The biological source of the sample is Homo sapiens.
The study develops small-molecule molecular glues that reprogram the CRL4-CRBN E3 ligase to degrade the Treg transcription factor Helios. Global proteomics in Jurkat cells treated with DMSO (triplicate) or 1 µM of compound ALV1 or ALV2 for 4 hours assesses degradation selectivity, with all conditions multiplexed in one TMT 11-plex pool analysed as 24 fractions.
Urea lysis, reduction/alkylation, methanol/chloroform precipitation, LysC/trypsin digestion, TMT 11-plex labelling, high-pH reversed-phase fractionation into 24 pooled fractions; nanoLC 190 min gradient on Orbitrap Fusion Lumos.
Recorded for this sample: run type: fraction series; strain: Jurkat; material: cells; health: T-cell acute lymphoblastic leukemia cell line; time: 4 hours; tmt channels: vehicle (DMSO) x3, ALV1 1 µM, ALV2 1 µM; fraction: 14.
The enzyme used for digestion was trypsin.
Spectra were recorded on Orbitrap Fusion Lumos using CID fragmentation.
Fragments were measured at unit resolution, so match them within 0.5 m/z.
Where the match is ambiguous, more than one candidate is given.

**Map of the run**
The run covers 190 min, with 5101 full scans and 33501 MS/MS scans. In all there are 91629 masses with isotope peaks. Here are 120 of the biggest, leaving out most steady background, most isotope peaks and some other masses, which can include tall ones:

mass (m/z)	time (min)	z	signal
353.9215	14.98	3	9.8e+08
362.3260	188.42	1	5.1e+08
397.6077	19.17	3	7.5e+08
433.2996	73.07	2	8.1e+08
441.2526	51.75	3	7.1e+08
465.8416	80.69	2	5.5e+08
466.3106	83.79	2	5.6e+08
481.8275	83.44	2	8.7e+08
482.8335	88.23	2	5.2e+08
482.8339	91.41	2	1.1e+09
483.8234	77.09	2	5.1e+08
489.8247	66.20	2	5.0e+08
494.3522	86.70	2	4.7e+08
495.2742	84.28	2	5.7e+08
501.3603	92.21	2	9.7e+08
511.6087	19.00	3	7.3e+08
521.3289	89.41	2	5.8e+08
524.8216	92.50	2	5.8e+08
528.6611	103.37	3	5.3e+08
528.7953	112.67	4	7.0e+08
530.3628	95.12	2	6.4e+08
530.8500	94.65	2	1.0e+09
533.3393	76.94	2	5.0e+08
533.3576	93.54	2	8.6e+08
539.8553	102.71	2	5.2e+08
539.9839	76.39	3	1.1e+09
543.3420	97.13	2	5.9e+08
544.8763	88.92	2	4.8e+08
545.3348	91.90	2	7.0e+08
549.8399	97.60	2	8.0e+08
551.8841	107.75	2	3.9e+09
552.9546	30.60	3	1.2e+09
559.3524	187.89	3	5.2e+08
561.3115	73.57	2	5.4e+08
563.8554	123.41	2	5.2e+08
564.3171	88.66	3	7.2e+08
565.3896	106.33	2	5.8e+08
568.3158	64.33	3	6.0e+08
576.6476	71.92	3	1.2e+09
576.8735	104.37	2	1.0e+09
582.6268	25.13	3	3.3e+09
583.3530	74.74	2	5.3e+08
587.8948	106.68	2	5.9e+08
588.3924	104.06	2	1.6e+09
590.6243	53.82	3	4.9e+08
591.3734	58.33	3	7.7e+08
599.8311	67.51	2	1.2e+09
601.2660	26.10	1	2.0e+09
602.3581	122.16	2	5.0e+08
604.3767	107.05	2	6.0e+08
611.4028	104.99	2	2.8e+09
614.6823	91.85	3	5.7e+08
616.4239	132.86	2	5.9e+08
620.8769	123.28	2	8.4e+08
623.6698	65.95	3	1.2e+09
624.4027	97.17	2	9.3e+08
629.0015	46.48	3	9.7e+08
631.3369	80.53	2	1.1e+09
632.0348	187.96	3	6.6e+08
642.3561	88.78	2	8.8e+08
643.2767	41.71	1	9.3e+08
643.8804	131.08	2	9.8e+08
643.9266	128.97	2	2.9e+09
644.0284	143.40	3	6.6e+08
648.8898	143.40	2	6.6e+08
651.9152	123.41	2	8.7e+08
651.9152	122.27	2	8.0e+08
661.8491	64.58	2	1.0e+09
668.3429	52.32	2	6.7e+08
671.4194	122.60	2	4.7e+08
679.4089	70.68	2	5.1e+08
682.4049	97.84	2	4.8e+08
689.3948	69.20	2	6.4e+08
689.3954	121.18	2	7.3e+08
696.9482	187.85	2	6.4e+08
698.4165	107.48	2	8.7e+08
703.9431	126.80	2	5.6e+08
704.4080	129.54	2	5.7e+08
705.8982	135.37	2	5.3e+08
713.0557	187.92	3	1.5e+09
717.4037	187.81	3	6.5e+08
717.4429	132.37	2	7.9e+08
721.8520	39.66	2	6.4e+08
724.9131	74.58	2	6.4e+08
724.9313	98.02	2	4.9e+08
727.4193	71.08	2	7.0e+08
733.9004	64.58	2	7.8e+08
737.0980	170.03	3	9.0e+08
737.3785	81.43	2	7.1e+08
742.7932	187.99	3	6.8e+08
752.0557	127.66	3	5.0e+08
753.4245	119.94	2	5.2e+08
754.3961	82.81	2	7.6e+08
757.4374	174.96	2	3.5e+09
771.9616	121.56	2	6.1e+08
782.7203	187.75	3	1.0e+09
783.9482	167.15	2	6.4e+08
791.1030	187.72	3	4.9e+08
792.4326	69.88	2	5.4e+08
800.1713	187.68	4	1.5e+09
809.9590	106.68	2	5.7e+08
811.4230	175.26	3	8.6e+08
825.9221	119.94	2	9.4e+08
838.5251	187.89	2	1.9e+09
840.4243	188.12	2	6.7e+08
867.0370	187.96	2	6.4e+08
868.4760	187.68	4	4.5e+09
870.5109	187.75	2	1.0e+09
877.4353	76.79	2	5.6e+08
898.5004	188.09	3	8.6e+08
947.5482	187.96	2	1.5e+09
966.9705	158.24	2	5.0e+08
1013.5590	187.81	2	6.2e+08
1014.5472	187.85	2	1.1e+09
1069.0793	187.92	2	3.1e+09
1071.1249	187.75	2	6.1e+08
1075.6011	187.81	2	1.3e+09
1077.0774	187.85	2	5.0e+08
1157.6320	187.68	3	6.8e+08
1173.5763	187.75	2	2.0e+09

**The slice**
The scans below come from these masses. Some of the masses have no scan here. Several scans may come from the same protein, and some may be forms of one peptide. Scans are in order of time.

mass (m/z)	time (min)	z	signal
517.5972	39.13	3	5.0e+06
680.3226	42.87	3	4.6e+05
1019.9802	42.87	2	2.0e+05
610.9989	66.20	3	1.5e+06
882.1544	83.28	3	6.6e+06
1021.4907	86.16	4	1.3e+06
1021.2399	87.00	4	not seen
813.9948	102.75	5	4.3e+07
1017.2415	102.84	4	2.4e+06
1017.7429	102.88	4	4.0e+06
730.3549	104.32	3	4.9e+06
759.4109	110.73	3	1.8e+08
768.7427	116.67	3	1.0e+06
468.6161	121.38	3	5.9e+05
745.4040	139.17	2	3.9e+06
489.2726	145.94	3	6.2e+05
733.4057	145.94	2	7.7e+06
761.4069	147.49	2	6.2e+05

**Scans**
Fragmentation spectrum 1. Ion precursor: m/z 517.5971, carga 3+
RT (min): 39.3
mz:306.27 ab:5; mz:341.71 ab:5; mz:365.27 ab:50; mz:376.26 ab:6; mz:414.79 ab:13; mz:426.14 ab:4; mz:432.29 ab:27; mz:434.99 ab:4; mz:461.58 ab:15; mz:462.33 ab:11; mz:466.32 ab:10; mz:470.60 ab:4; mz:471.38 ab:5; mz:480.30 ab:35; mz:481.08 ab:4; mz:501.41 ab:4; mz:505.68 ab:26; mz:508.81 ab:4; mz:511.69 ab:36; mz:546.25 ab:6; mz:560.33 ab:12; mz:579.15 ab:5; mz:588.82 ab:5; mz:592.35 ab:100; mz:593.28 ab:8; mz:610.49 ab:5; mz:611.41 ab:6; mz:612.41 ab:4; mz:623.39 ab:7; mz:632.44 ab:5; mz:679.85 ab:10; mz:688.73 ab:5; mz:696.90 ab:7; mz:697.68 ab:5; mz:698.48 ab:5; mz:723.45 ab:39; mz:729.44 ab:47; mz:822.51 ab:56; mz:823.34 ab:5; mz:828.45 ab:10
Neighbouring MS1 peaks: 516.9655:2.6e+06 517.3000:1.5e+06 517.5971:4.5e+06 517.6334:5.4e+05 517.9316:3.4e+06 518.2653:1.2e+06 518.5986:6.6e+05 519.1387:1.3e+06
Proposed peptide: (tmt)-YQAMVHC(cam)GSIR (confidence 99%)
Source protein: GTP-binding protein 1 (GTPBP1, O00178)
Interpreted peaks: {"592.35": "y5 or b3", "822.51": "b5", "365.27": "a1 or y6(2+)", "729.44": "y6", "723.45": "b4", "511.69": "precursor-H2O(3+)", "480.30": "y8(2+) or b6(2+)", "432.29": "y4", "414.79": "y7(2+)", "560.33": "b7(2+)", "679.85": "b10-H2O(2+)", "828.45": "y7", "588.82": "b8(2+)", "632.44": "b9(2+)", "823.34": "b5+i"}

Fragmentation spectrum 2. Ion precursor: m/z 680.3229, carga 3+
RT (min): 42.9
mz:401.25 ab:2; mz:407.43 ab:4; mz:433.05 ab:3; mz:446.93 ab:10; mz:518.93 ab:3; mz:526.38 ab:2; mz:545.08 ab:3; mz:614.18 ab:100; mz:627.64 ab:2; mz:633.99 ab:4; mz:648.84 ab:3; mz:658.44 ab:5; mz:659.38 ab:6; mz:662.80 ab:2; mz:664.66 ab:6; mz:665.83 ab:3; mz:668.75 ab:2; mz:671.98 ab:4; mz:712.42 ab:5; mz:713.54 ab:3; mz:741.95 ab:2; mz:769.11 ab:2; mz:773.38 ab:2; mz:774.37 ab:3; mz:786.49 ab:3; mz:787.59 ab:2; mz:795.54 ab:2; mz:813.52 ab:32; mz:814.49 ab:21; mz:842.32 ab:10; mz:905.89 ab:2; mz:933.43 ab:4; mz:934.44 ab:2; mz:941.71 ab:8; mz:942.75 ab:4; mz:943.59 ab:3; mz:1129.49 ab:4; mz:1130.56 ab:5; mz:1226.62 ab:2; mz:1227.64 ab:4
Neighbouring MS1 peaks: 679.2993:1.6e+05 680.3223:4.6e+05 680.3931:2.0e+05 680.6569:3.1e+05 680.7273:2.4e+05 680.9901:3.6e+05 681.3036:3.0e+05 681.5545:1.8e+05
Proposed peptide: (tmt)-GAPAGETPPVC(cam)DPC(cam)PER (confidence 99%)
Source protein: Zinc finger protein 837 (ZNF837, Q96EG3)
Interpreted peaks: {"614.18": "y10(2+)", "813.52": "b7", "814.49": "b7+i", "446.93": "b8-H2O(2+)", "658.44": "y5", "712.42": "b6", "1129.49": "y9", "933.43": "y7", "633.99": "b11(2+)", "713.54": "b6+i", "1226.62": "y10", "401.25": "y3", "773.38": "y6", "934.44": "y7+i", "795.54": "b7-H2O", "526.38": "b4"}

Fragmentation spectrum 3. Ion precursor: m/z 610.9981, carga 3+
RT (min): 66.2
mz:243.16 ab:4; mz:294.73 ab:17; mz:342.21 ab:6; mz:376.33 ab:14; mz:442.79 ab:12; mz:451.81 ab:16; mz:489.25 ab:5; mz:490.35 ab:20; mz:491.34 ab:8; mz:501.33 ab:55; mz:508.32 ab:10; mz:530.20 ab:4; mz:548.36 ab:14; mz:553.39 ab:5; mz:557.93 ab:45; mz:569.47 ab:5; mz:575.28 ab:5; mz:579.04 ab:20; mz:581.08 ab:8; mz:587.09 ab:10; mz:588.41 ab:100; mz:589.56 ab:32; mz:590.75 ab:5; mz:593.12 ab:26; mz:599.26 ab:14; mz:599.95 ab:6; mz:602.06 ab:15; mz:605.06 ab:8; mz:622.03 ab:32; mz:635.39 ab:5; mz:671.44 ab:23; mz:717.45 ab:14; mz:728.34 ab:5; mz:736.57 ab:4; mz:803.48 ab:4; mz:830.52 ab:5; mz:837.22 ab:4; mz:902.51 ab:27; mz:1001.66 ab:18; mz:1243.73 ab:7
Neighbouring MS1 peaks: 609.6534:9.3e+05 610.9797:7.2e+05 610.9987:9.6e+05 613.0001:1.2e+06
Proposed peptide: (tmt)-EDNNTVVLEPDK(tmt) (confidence 99%)
Source protein: Nuclear receptor coactivator 7 (NCOA7, Q8NI08)
Interpreted peaks: {"588.41": "y3", "501.33": "b7(2+)", "557.93": "b8(2+)", "589.56": "y3+i", "622.03": "b9(2+) or y9(2+)", "902.51": "b6", "1001.66": "b7", "294.73": "y3(2+) or b3(2+)", "451.81": "b6(2+)", "376.33": "y1", "717.45": "y4", "442.79": "b6-H2O(2+)", "605.06": "precursor-H2O(3+)", "830.52": "y5", "803.48": "b5"}

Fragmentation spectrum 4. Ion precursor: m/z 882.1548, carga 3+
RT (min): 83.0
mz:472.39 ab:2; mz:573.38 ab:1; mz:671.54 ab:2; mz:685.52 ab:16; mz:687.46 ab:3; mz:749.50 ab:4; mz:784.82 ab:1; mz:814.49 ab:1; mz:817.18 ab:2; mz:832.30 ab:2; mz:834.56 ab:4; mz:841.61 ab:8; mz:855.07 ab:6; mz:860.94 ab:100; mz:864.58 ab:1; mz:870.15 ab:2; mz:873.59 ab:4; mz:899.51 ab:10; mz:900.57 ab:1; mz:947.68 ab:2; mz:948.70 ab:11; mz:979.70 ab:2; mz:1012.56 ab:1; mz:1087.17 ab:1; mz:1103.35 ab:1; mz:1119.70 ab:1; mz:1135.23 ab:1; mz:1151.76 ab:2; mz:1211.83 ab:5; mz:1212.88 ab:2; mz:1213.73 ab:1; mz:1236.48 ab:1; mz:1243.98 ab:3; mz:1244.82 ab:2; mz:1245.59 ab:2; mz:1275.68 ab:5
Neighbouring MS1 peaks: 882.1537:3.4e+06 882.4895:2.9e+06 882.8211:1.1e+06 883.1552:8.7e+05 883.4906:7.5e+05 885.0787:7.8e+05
Proposed peptide: (tmt)-LETNPDIK(tmt)PSNVEPM(ox)EK(tmt) (confidence 99%)
Source protein: Guanine nucleotide-binding protein-like 3 (GNL3, Q9BVP2)
Interpreted peaks: {"685.52": "b8(2+)", "948.70": "b13(2+)", "899.51": "b6", "1275.68": "y9", "749.50": "y4", "873.59": "y11(2+)", "834.56": "b11(2+)", "687.46": "b4", "979.70": "y13(2+)", "1151.76": "y16(2+)", "472.39": "b2", "900.57": "b6+i"}

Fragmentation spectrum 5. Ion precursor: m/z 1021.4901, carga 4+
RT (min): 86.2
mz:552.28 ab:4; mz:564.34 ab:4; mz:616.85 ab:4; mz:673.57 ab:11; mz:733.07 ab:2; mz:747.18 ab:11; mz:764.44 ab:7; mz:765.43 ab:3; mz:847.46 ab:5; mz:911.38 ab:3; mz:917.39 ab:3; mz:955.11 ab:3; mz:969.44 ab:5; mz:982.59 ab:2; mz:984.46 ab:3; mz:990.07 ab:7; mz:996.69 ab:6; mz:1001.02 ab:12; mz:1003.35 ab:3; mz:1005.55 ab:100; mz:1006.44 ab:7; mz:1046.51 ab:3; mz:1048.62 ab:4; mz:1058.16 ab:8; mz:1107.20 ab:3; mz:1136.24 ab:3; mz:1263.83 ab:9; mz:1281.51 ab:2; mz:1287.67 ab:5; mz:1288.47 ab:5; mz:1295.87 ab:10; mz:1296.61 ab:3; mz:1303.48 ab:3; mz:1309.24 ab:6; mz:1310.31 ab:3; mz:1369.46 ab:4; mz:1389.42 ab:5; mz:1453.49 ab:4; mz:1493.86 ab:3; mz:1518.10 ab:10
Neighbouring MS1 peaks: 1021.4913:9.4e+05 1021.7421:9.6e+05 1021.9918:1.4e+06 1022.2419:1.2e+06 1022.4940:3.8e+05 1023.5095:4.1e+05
Proposed peptide: (tmt)-EK(tmt)EEEELFPESERPEMLSEQEHM(ox)SISGSSAR at M+1 (confidence 85%)
Source protein: Poly(U)-binding-splicing factor PUF60 (PUF60, Q9UHX1)
Interpreted peaks: {"747.18": "b8(2+)", "673.57": "b7(2+)", "1518.10": "b21(2+)", "1295.87": "y23(2+)", "764.44": "y8", "996.69": "y18(2+)", "1287.67": "y12-H2O", "1389.42": "b19(2+)", "616.85": "b6(2+)", "1369.46": "y24(2+)", "1453.49": "b20(2+)", "564.34": "y6", "1048.62": "y10", "765.43": "y8+i", "911.38": "y9"}

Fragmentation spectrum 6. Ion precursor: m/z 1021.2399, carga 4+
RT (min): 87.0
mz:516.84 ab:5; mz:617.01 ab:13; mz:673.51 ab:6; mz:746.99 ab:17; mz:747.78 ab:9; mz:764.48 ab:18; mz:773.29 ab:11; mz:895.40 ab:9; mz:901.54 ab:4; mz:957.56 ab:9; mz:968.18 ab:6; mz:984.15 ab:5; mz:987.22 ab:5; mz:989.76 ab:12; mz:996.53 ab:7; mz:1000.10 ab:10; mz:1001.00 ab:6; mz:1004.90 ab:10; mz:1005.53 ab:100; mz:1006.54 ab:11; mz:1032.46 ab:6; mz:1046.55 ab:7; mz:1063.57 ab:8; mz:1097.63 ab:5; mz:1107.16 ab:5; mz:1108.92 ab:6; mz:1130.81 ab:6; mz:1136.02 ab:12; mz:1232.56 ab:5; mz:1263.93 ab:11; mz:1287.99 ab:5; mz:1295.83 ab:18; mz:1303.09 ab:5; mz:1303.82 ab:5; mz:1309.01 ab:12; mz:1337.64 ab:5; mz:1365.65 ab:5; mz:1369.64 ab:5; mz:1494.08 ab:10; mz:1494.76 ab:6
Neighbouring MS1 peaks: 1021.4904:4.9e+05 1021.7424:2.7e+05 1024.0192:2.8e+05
Proposed peptide: (tmt)-EK(tmt)EEEELFPESERPEM(ox)LSEQEHMSISGSSAR (confidence 90%)
Source protein: Poly(U)-binding-splicing factor PUF60 (PUF60, Q9UHX1)
Interpreted peaks: {"1295.83": "y23(2+)", "764.48": "y8", "746.99": "b8(2+)", "617.01": "b6(2+)", "1136.02": "b24(3+)", "773.29": "b15(3+)", "957.56": "b4-NH3", "895.40": "y9", "996.53": "y18(2+)", "1032.46": "y10", "968.18": "b12(2+)", "673.51": "b7(2+)", "516.84": "y10(2+)"}

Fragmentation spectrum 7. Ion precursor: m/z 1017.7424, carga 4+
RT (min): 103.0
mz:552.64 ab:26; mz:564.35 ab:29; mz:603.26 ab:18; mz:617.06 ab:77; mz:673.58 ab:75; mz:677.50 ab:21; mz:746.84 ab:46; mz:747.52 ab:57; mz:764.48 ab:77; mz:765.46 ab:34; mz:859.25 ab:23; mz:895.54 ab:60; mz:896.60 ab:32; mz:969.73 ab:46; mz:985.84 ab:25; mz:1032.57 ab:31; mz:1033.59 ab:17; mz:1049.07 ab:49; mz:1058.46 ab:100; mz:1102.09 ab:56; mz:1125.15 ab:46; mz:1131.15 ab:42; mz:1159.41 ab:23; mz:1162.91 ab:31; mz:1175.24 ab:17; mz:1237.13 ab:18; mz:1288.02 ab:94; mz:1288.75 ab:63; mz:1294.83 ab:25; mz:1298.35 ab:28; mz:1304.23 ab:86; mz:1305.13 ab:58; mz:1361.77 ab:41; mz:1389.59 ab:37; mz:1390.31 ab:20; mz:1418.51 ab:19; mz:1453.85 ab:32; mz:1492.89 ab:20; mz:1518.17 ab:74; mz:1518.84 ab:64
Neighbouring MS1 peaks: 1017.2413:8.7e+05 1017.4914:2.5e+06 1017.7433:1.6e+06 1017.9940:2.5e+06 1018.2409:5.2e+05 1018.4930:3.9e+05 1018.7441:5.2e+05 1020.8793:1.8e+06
Proposed peptide: (tmt)-EK(tmt)EEEELFPESERPEMLSEQEHMSISGSSAR at M+2 (confidence 65%); (tmt)-EK(tmt)EEEELFPESERPEMLSEQ(deam)EHMSISGSSAR at M+1 (confidence 20%)
The 1 Da shift has two readings: isotope or deamidation.
Source protein: Poly(U)-binding-splicing factor PUF60 (PUF60, Q9UHX1)
Interpreted peaks for the leading candidate: {"1288.02": "y23(2+)", "764.48": "y8", "617.06": "b6(2+)", "673.58": "b7(2+)", "1518.17": "b21(2+)", "895.54": "y9", "1131.15": "y20(2+)", "1389.59": "b19(2+)", "765.46": "y8+i", "896.60": "y9+i", "1032.57": "y10", "564.35": "y6", "1298.35": "b30(3+)", "552.64": "b5(2+)", "1159.41": "b15(2+)", "677.50": "y7", "1492.89": "b8", "1418.51": "y13", "1033.59": "y10+i"}

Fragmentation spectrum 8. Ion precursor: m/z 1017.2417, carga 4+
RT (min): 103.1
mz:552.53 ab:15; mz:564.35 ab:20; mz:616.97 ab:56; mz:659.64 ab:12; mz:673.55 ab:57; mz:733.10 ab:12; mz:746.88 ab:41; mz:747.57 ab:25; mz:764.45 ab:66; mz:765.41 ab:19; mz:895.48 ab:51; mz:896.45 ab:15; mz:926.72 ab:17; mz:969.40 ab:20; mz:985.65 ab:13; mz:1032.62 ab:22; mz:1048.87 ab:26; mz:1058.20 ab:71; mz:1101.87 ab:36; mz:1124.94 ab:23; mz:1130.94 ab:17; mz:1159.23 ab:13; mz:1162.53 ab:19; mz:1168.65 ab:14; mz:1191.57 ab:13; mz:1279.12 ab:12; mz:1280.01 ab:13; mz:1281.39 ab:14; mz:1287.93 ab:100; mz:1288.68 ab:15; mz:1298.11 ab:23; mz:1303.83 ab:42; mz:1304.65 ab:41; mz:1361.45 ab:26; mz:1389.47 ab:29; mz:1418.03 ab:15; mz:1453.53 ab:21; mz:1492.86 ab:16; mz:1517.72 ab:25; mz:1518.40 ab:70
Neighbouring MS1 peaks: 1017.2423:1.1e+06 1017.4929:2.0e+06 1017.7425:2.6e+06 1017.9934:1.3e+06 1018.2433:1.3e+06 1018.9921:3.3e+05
Against scan 6, this peptide measures about 15.99 Da lighter. The peaks in common include that scan's b6(2+), b7(2+), b8(2+), y8, y9 and y10. Shifted by that mass, divided by the ion's charge: scan 6's y23(2+) to 1287.93.
Proposed peptide: (tmt)-EK(tmt)EEEELFPESERPEMLSEQEHMSISGSSAR (confidence 99%)
Source protein: Poly(U)-binding-splicing factor PUF60 (PUF60, Q9UHX1)
Interpreted peaks: {"1287.93": "y23(2+)", "1058.20": "b22(3+)", "764.45": "y8", "673.55": "b7(2+)", "616.97": "b6(2+)", "895.48": "y9", "746.88": "b8(2+)", "1101.87": "b23(3+)", "1389.47": "b19(2+)", "1361.45": "y24(2+)", "1517.72": "b21(2+)", "1298.11": "b30(3+)", "1032.62": "y10", "1453.53": "b20(2+)", "969.40": "b20(3+)", "564.35": "y6", "765.41": "y8+i", "926.72": "b19(3+)", "1130.94": "y20(2+) or b24(3+)", "1492.86": "b8", "896.45": "y9+i", "1418.03": "y25(2+)", "552.53": "b5(2+)", "1168.65": "b25(3+)", "1281.39": "b17(2+)", "1159.23": "b15(2+)", "659.64": "y18(3+)"}

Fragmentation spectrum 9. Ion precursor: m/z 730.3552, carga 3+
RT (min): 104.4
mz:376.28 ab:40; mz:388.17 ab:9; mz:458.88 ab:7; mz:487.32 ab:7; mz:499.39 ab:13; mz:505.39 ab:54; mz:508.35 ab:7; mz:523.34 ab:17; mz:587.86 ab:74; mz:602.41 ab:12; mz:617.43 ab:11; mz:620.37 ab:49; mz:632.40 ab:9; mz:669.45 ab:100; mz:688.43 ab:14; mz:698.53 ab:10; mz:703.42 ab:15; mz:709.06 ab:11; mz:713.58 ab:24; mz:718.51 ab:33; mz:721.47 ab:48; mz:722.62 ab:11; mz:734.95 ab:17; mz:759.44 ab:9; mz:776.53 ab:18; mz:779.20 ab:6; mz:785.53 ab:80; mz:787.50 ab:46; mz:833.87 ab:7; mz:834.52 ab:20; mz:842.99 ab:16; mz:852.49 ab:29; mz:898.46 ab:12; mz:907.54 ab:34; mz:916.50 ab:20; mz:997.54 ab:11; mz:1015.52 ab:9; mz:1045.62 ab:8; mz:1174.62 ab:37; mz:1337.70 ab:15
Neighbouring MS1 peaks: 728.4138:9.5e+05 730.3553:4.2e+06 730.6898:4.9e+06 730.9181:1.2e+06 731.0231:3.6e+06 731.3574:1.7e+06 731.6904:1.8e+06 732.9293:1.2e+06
Proposed peptide: (tmt)-C(cam)NIAVEEEYMTDEK(tmt) (confidence 99%)
Source protein: Nuclear receptor coactivator 7 (NCOA7, Q8NI08)
Interpreted peaks: {"669.45": "b9(2+)", "785.53": "b11(2+)", "587.86": "b8(2+)", "505.39": "y2", "620.37": "y3", "721.47": "y4", "787.50": "b5", "376.28": "y1", "1174.62": "b8", "907.54": "b13(2+)", "852.49": "y5", "916.50": "b6", "776.53": "b11-H2O(2+)", "523.34": "b7(2+)", "734.95": "b10(2+)", "842.99": "b12(2+)", "703.42": "y4-H2O", "1337.70": "b9", "688.43": "b4", "898.46": "b13-H2O(2+) or b6-H2O", "602.41": "y3-H2O", "722.62": "y4+i", "617.43": "b3", "997.54": "y6-H2O", "1015.52": "y6", "1045.62": "b7", "833.87": "b12-H2O(2+)", "508.35": "y6(2+)", "458.88": "b6(2+)"}

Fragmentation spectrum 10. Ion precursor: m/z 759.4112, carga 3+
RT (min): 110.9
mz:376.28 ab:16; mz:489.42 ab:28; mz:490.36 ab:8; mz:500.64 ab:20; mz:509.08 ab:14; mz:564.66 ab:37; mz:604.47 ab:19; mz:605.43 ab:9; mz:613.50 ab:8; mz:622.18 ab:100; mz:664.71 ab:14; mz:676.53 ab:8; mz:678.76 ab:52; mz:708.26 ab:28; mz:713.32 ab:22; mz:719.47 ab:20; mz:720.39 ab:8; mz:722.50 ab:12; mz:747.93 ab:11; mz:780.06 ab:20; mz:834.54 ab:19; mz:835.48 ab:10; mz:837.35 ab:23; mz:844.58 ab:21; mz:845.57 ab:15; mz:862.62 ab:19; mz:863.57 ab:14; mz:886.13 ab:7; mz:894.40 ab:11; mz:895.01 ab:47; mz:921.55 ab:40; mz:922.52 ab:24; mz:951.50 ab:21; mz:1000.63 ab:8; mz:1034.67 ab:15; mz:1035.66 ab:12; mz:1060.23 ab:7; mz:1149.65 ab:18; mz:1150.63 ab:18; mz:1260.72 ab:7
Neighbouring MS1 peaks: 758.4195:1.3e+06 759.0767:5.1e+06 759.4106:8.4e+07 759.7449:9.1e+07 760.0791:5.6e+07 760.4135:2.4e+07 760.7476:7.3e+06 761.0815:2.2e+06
Proposed peptide: (tmt)-IYVASVHQDLSDDDIK(tmt) (confidence 99%)
Source protein: Poly(U)-binding-splicing factor PUF60 (PUF60, Q9UHX1)
Interpreted peaks: {"622.18": "b9(2+)", "678.76": "b10(2+)", "921.55": "y6", "564.66": "b8(2+)", "708.26": "y10(2+)", "489.42": "y2", "922.52": "y6+i", "837.35": "b13(2+)", "844.58": "b6-H2O", "719.47": "y4", "500.64": "b7(2+)", "834.54": "y5", "862.62": "b6", "604.47": "y3", "1149.65": "y8", "376.28": "y1", "1034.67": "y7", "1035.66": "y7+i", "894.40": "b14(2+)", "835.48": "y5+i", "720.39": "y4+i", "676.53": "b4", "490.36": "y2+i", "1260.72": "y9-NH3"}

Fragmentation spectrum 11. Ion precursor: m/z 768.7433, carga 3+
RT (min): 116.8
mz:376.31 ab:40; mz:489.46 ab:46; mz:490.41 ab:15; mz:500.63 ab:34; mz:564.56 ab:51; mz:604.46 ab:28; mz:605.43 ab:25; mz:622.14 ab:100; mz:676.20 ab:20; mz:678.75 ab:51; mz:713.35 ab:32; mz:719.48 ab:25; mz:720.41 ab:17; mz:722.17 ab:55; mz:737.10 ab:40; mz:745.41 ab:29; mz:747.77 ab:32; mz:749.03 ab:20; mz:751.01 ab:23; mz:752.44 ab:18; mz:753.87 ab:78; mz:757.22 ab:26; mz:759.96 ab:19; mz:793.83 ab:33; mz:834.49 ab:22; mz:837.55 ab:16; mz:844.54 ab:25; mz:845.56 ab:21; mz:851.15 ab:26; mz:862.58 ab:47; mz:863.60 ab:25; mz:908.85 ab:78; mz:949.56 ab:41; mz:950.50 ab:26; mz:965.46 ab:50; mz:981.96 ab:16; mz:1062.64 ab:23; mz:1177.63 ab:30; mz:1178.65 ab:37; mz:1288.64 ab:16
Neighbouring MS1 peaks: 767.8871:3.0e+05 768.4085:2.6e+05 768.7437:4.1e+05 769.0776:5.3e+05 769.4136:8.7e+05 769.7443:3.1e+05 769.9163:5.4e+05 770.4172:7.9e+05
Relative to scan 10, this peptide measures about 28.00 Da heavier. The peaks in common include scan 10's b8(2+), b9(2+), b10(2+), y1, y2, y3, y4 and y5. Moved by the same mass, divided by the ion's charge: that scan's b13(2+) to 851.15, b14(2+) to 908.85, y6 to 949.56, y7 to 1062.64, y8 to 1177.63.
Proposed peptide: (tmt)-IYVASVHQDLS(fo)DDDIK(tmt) (confidence 90%)
Source protein: Poly(U)-binding-splicing factor PUF60 (PUF60, Q9UHX1)
Interpreted peaks: {"622.14": "b9(2+)", "908.85": "b14(2+)", "722.17": "y10(2+)", "564.56": "b8(2+)", "678.75": "b10(2+)", "965.46": "b15(2+)", "862.58": "b6", "489.46": "y2", "949.56": "y6", "376.31": "y1", "500.63": "b7(2+)", "793.83": "b12(2+)", "1177.63": "y8", "745.41": "b5-H2O", "604.46": "y3", "851.15": "b13(2+)", "950.50": "y6+i", "863.60": "b6+i", "844.54": "b6-H2O", "719.48": "y4", "1062.64": "y7", "834.49": "y5", "981.96": "y15(2+)", "1288.64": "y9-NH3", "490.41": "y2+i"}

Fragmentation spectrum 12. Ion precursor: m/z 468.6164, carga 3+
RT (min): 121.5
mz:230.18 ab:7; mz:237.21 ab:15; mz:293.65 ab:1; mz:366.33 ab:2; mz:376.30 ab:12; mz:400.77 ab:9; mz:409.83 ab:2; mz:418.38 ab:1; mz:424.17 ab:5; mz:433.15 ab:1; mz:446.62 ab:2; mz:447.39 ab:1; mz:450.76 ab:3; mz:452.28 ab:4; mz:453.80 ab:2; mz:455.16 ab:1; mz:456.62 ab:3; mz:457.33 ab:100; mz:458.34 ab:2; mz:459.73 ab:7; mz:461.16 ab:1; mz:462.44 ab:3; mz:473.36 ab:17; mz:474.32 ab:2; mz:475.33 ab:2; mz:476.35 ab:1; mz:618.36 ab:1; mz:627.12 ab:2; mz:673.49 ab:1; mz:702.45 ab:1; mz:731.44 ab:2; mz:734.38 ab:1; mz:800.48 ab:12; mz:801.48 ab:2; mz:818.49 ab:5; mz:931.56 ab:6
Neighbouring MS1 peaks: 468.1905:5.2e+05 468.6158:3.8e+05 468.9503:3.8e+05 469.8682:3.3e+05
Proposed peptide: (tmt)-M(ox)QVVPLDK(tmt) (confidence 70%)
Source protein: Guanine nucleotide-binding protein-like 3 (GNL3, Q9BVP2), if the peptide is right
Interpreted peaks: {"457.33": "b6(2+)", "473.36": "y2-H2O", "237.21": "y2-H2O(2+)", "800.48": "y5 or b5", "376.30": "y1", "400.77": "y5(2+) or b5(2+)", "450.76": "y6(2+)", "474.32": "y2-H2O+i"}

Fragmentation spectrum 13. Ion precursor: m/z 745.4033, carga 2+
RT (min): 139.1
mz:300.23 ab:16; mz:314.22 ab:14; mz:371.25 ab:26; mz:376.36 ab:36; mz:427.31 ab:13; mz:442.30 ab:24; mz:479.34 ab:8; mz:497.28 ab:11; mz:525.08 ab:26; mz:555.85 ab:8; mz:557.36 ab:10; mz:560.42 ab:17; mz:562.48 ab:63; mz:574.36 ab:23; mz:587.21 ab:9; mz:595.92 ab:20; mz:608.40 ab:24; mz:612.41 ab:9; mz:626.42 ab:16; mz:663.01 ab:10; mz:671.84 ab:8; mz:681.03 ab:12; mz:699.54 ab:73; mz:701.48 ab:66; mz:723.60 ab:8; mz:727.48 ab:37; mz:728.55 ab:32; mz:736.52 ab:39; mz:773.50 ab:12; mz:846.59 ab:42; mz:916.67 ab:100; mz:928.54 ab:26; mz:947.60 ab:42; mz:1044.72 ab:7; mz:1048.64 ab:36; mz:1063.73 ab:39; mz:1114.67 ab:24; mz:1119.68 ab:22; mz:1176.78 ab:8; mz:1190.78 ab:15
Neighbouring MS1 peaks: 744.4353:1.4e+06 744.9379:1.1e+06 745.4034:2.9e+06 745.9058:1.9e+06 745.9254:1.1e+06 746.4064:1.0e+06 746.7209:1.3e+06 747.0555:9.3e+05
Proposed peptide: (ac)-SGLAATTFHWK(tmt) (confidence 99%)
Source protein: Isoform 2 of Utrophin (UTRN, P46939-2)
Interpreted peaks: {"699.54": "y3", "562.48": "y2", "947.60": "y5", "846.59": "y4", "736.52": "precursor-H2O(2+)", "1048.64": "y6", "376.36": "y1", "928.54": "b9", "371.25": "b4", "525.08": "y6(2+)", "1114.67": "b10", "442.30": "b5", "1119.68": "y7", "595.92": "y8(2+)", "560.42": "y7(2+)", "300.23": "b3", "626.42": "b7-H2O", "1190.78": "y8", "681.03": "y10(2+)", "773.50": "b8-H2O", "671.84": "y10-H2O(2+)"}

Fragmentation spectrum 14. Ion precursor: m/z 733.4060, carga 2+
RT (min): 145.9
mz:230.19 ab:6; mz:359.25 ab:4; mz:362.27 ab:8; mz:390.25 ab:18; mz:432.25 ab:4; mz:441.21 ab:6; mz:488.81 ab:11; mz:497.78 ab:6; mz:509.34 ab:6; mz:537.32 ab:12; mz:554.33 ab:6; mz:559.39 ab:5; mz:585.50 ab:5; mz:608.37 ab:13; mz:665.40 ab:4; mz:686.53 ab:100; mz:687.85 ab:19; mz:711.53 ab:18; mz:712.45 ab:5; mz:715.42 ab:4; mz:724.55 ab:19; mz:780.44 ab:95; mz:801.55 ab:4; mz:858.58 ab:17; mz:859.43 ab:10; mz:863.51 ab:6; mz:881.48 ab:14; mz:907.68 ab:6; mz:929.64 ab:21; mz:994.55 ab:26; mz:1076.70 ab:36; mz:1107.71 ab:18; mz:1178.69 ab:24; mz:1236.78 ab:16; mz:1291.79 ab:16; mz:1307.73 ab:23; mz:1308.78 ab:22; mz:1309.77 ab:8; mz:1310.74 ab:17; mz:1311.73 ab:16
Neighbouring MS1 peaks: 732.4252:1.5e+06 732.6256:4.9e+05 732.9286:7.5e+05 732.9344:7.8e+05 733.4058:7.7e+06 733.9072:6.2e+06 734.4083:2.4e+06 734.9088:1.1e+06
Proposed peptide: (tmt)-C(cam)FAGDTLLAIR (confidence 99%)
Source protein: Transcription factor E2F4 (E2F4, Q16254)
Interpreted peaks: {"686.53": "y6", "780.44": "b5", "1076.70": "y10", "994.55": "b7", "1178.69": "b9", "929.64": "y9", "724.55": "precursor-H2O(2+)", "390.25": "b1", "1107.71": "b8", "858.58": "y8", "1291.79": "b10", "881.48": "b6", "608.37": "b3", "537.32": "b2", "859.43": "y8+i", "362.27": "a1", "863.51": "b6-H2O", "509.34": "a2", "585.50": "y5", "801.55": "y7", "665.40": "b4", "359.25": "y3"}

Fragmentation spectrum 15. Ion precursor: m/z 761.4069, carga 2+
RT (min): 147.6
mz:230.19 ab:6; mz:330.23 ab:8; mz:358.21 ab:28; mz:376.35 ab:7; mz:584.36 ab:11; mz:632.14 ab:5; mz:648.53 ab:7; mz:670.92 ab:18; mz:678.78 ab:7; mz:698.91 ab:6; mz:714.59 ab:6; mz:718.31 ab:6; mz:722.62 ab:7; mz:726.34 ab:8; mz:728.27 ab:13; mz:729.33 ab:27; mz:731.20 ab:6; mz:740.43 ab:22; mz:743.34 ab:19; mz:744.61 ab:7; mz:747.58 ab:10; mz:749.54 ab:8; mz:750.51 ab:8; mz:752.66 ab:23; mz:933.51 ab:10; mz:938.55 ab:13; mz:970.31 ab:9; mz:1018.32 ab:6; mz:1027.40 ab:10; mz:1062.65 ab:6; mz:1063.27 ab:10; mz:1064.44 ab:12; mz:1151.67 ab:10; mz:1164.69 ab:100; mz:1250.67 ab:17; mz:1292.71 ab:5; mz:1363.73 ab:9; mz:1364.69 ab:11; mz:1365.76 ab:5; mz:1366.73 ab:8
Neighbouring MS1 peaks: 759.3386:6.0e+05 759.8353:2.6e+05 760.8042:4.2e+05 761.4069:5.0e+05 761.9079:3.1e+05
Proposed peptide: (tmt)-QPEYWFAVPR (confidence 99%)
Source protein: Nuclear receptor coactivator 7 (NCOA7, Q8NI08)
Interpreted peaks: {"1164.69": "y9", "358.21": "b1", "729.33": "b4-H2O", "752.66": "precursor-H2O(2+)", "1250.67": "b8", "938.55": "y7", "584.36": "b3", "933.51": "b5", "747.58": "b4", "1151.67": "b7", "330.23": "a1", "1062.65": "b6-H2O"}

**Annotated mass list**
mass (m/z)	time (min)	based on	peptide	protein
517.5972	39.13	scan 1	(tmt)-YQAMVHC(cam)GSIR	GTPBP1
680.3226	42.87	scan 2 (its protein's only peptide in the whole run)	(tmt)-GAPAGETPPVC(cam)DPC(cam)PER	ZNF837 (rests on one peptide)
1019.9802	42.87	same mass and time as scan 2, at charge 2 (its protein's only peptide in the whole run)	(tmt)-GAPAGETPPVC(cam)DPC(cam)PER	ZNF837 (rests on one peptide)
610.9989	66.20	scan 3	(tmt)-EDNNTVVLEPDK(tmt)	NCOA7
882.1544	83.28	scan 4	(tmt)-LETNPDIK(tmt)PSNVEPM(ox)EK(tmt)	GNL3
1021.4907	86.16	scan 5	(tmt)-EK(tmt)EEEELFPESERPEMLSEQEHM(ox)SISGSSAR at M+1	PUF60
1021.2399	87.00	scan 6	(tmt)-EK(tmt)EEEELFPESERPEM(ox)LSEQEHMSISGSSAR	PUF60
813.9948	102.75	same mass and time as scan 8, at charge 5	(tmt)-EK(tmt)EEEELFPESERPEMLSEQEHMSISGSSAR	PUF60
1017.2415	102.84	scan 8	(tmt)-EK(tmt)EEEELFPESERPEMLSEQEHMSISGSSAR	PUF60
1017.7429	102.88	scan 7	(tmt)-EK(tmt)EEEELFPESERPEMLSEQEHMSISGSSAR at M+2 (uncertain)	PUF60
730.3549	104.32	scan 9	(tmt)-C(cam)NIAVEEEYMTDEK(tmt)	NCOA7
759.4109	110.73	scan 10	(tmt)-IYVASVHQDLSDDDIK(tmt)	PUF60
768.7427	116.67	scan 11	(tmt)-IYVASVHQDLS(fo)DDDIK(tmt)	PUF60
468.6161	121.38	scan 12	(tmt)-M(ox)QVVPLDK(tmt) (uncertain)	GNL3, if the peptide is right
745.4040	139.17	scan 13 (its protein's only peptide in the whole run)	(ac)-SGLAATTFHWK(tmt)	UTRN (rests on one peptide)
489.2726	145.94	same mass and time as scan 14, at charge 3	(tmt)-C(cam)FAGDTLLAIR	E2F4
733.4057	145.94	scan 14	(tmt)-C(cam)FAGDTLLAIR	E2F4
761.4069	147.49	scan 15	(tmt)-QPEYWFAVPR	NCOA7

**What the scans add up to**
- Scans 3, 9 and 15: 3 peptides of Nuclear receptor coactivator 7 (NCOA7, Q8NI08). These scans cover residues 43-68 and 688-697 of its 942 residues.
- Scans 5, 6, 7, 8, 10 and 11: 2 peptides of Poly(U)-binding-splicing factor PUF60 (PUF60, Q9UHX1). These scans cover residues 228-243 and 418-448 of its 559 residues.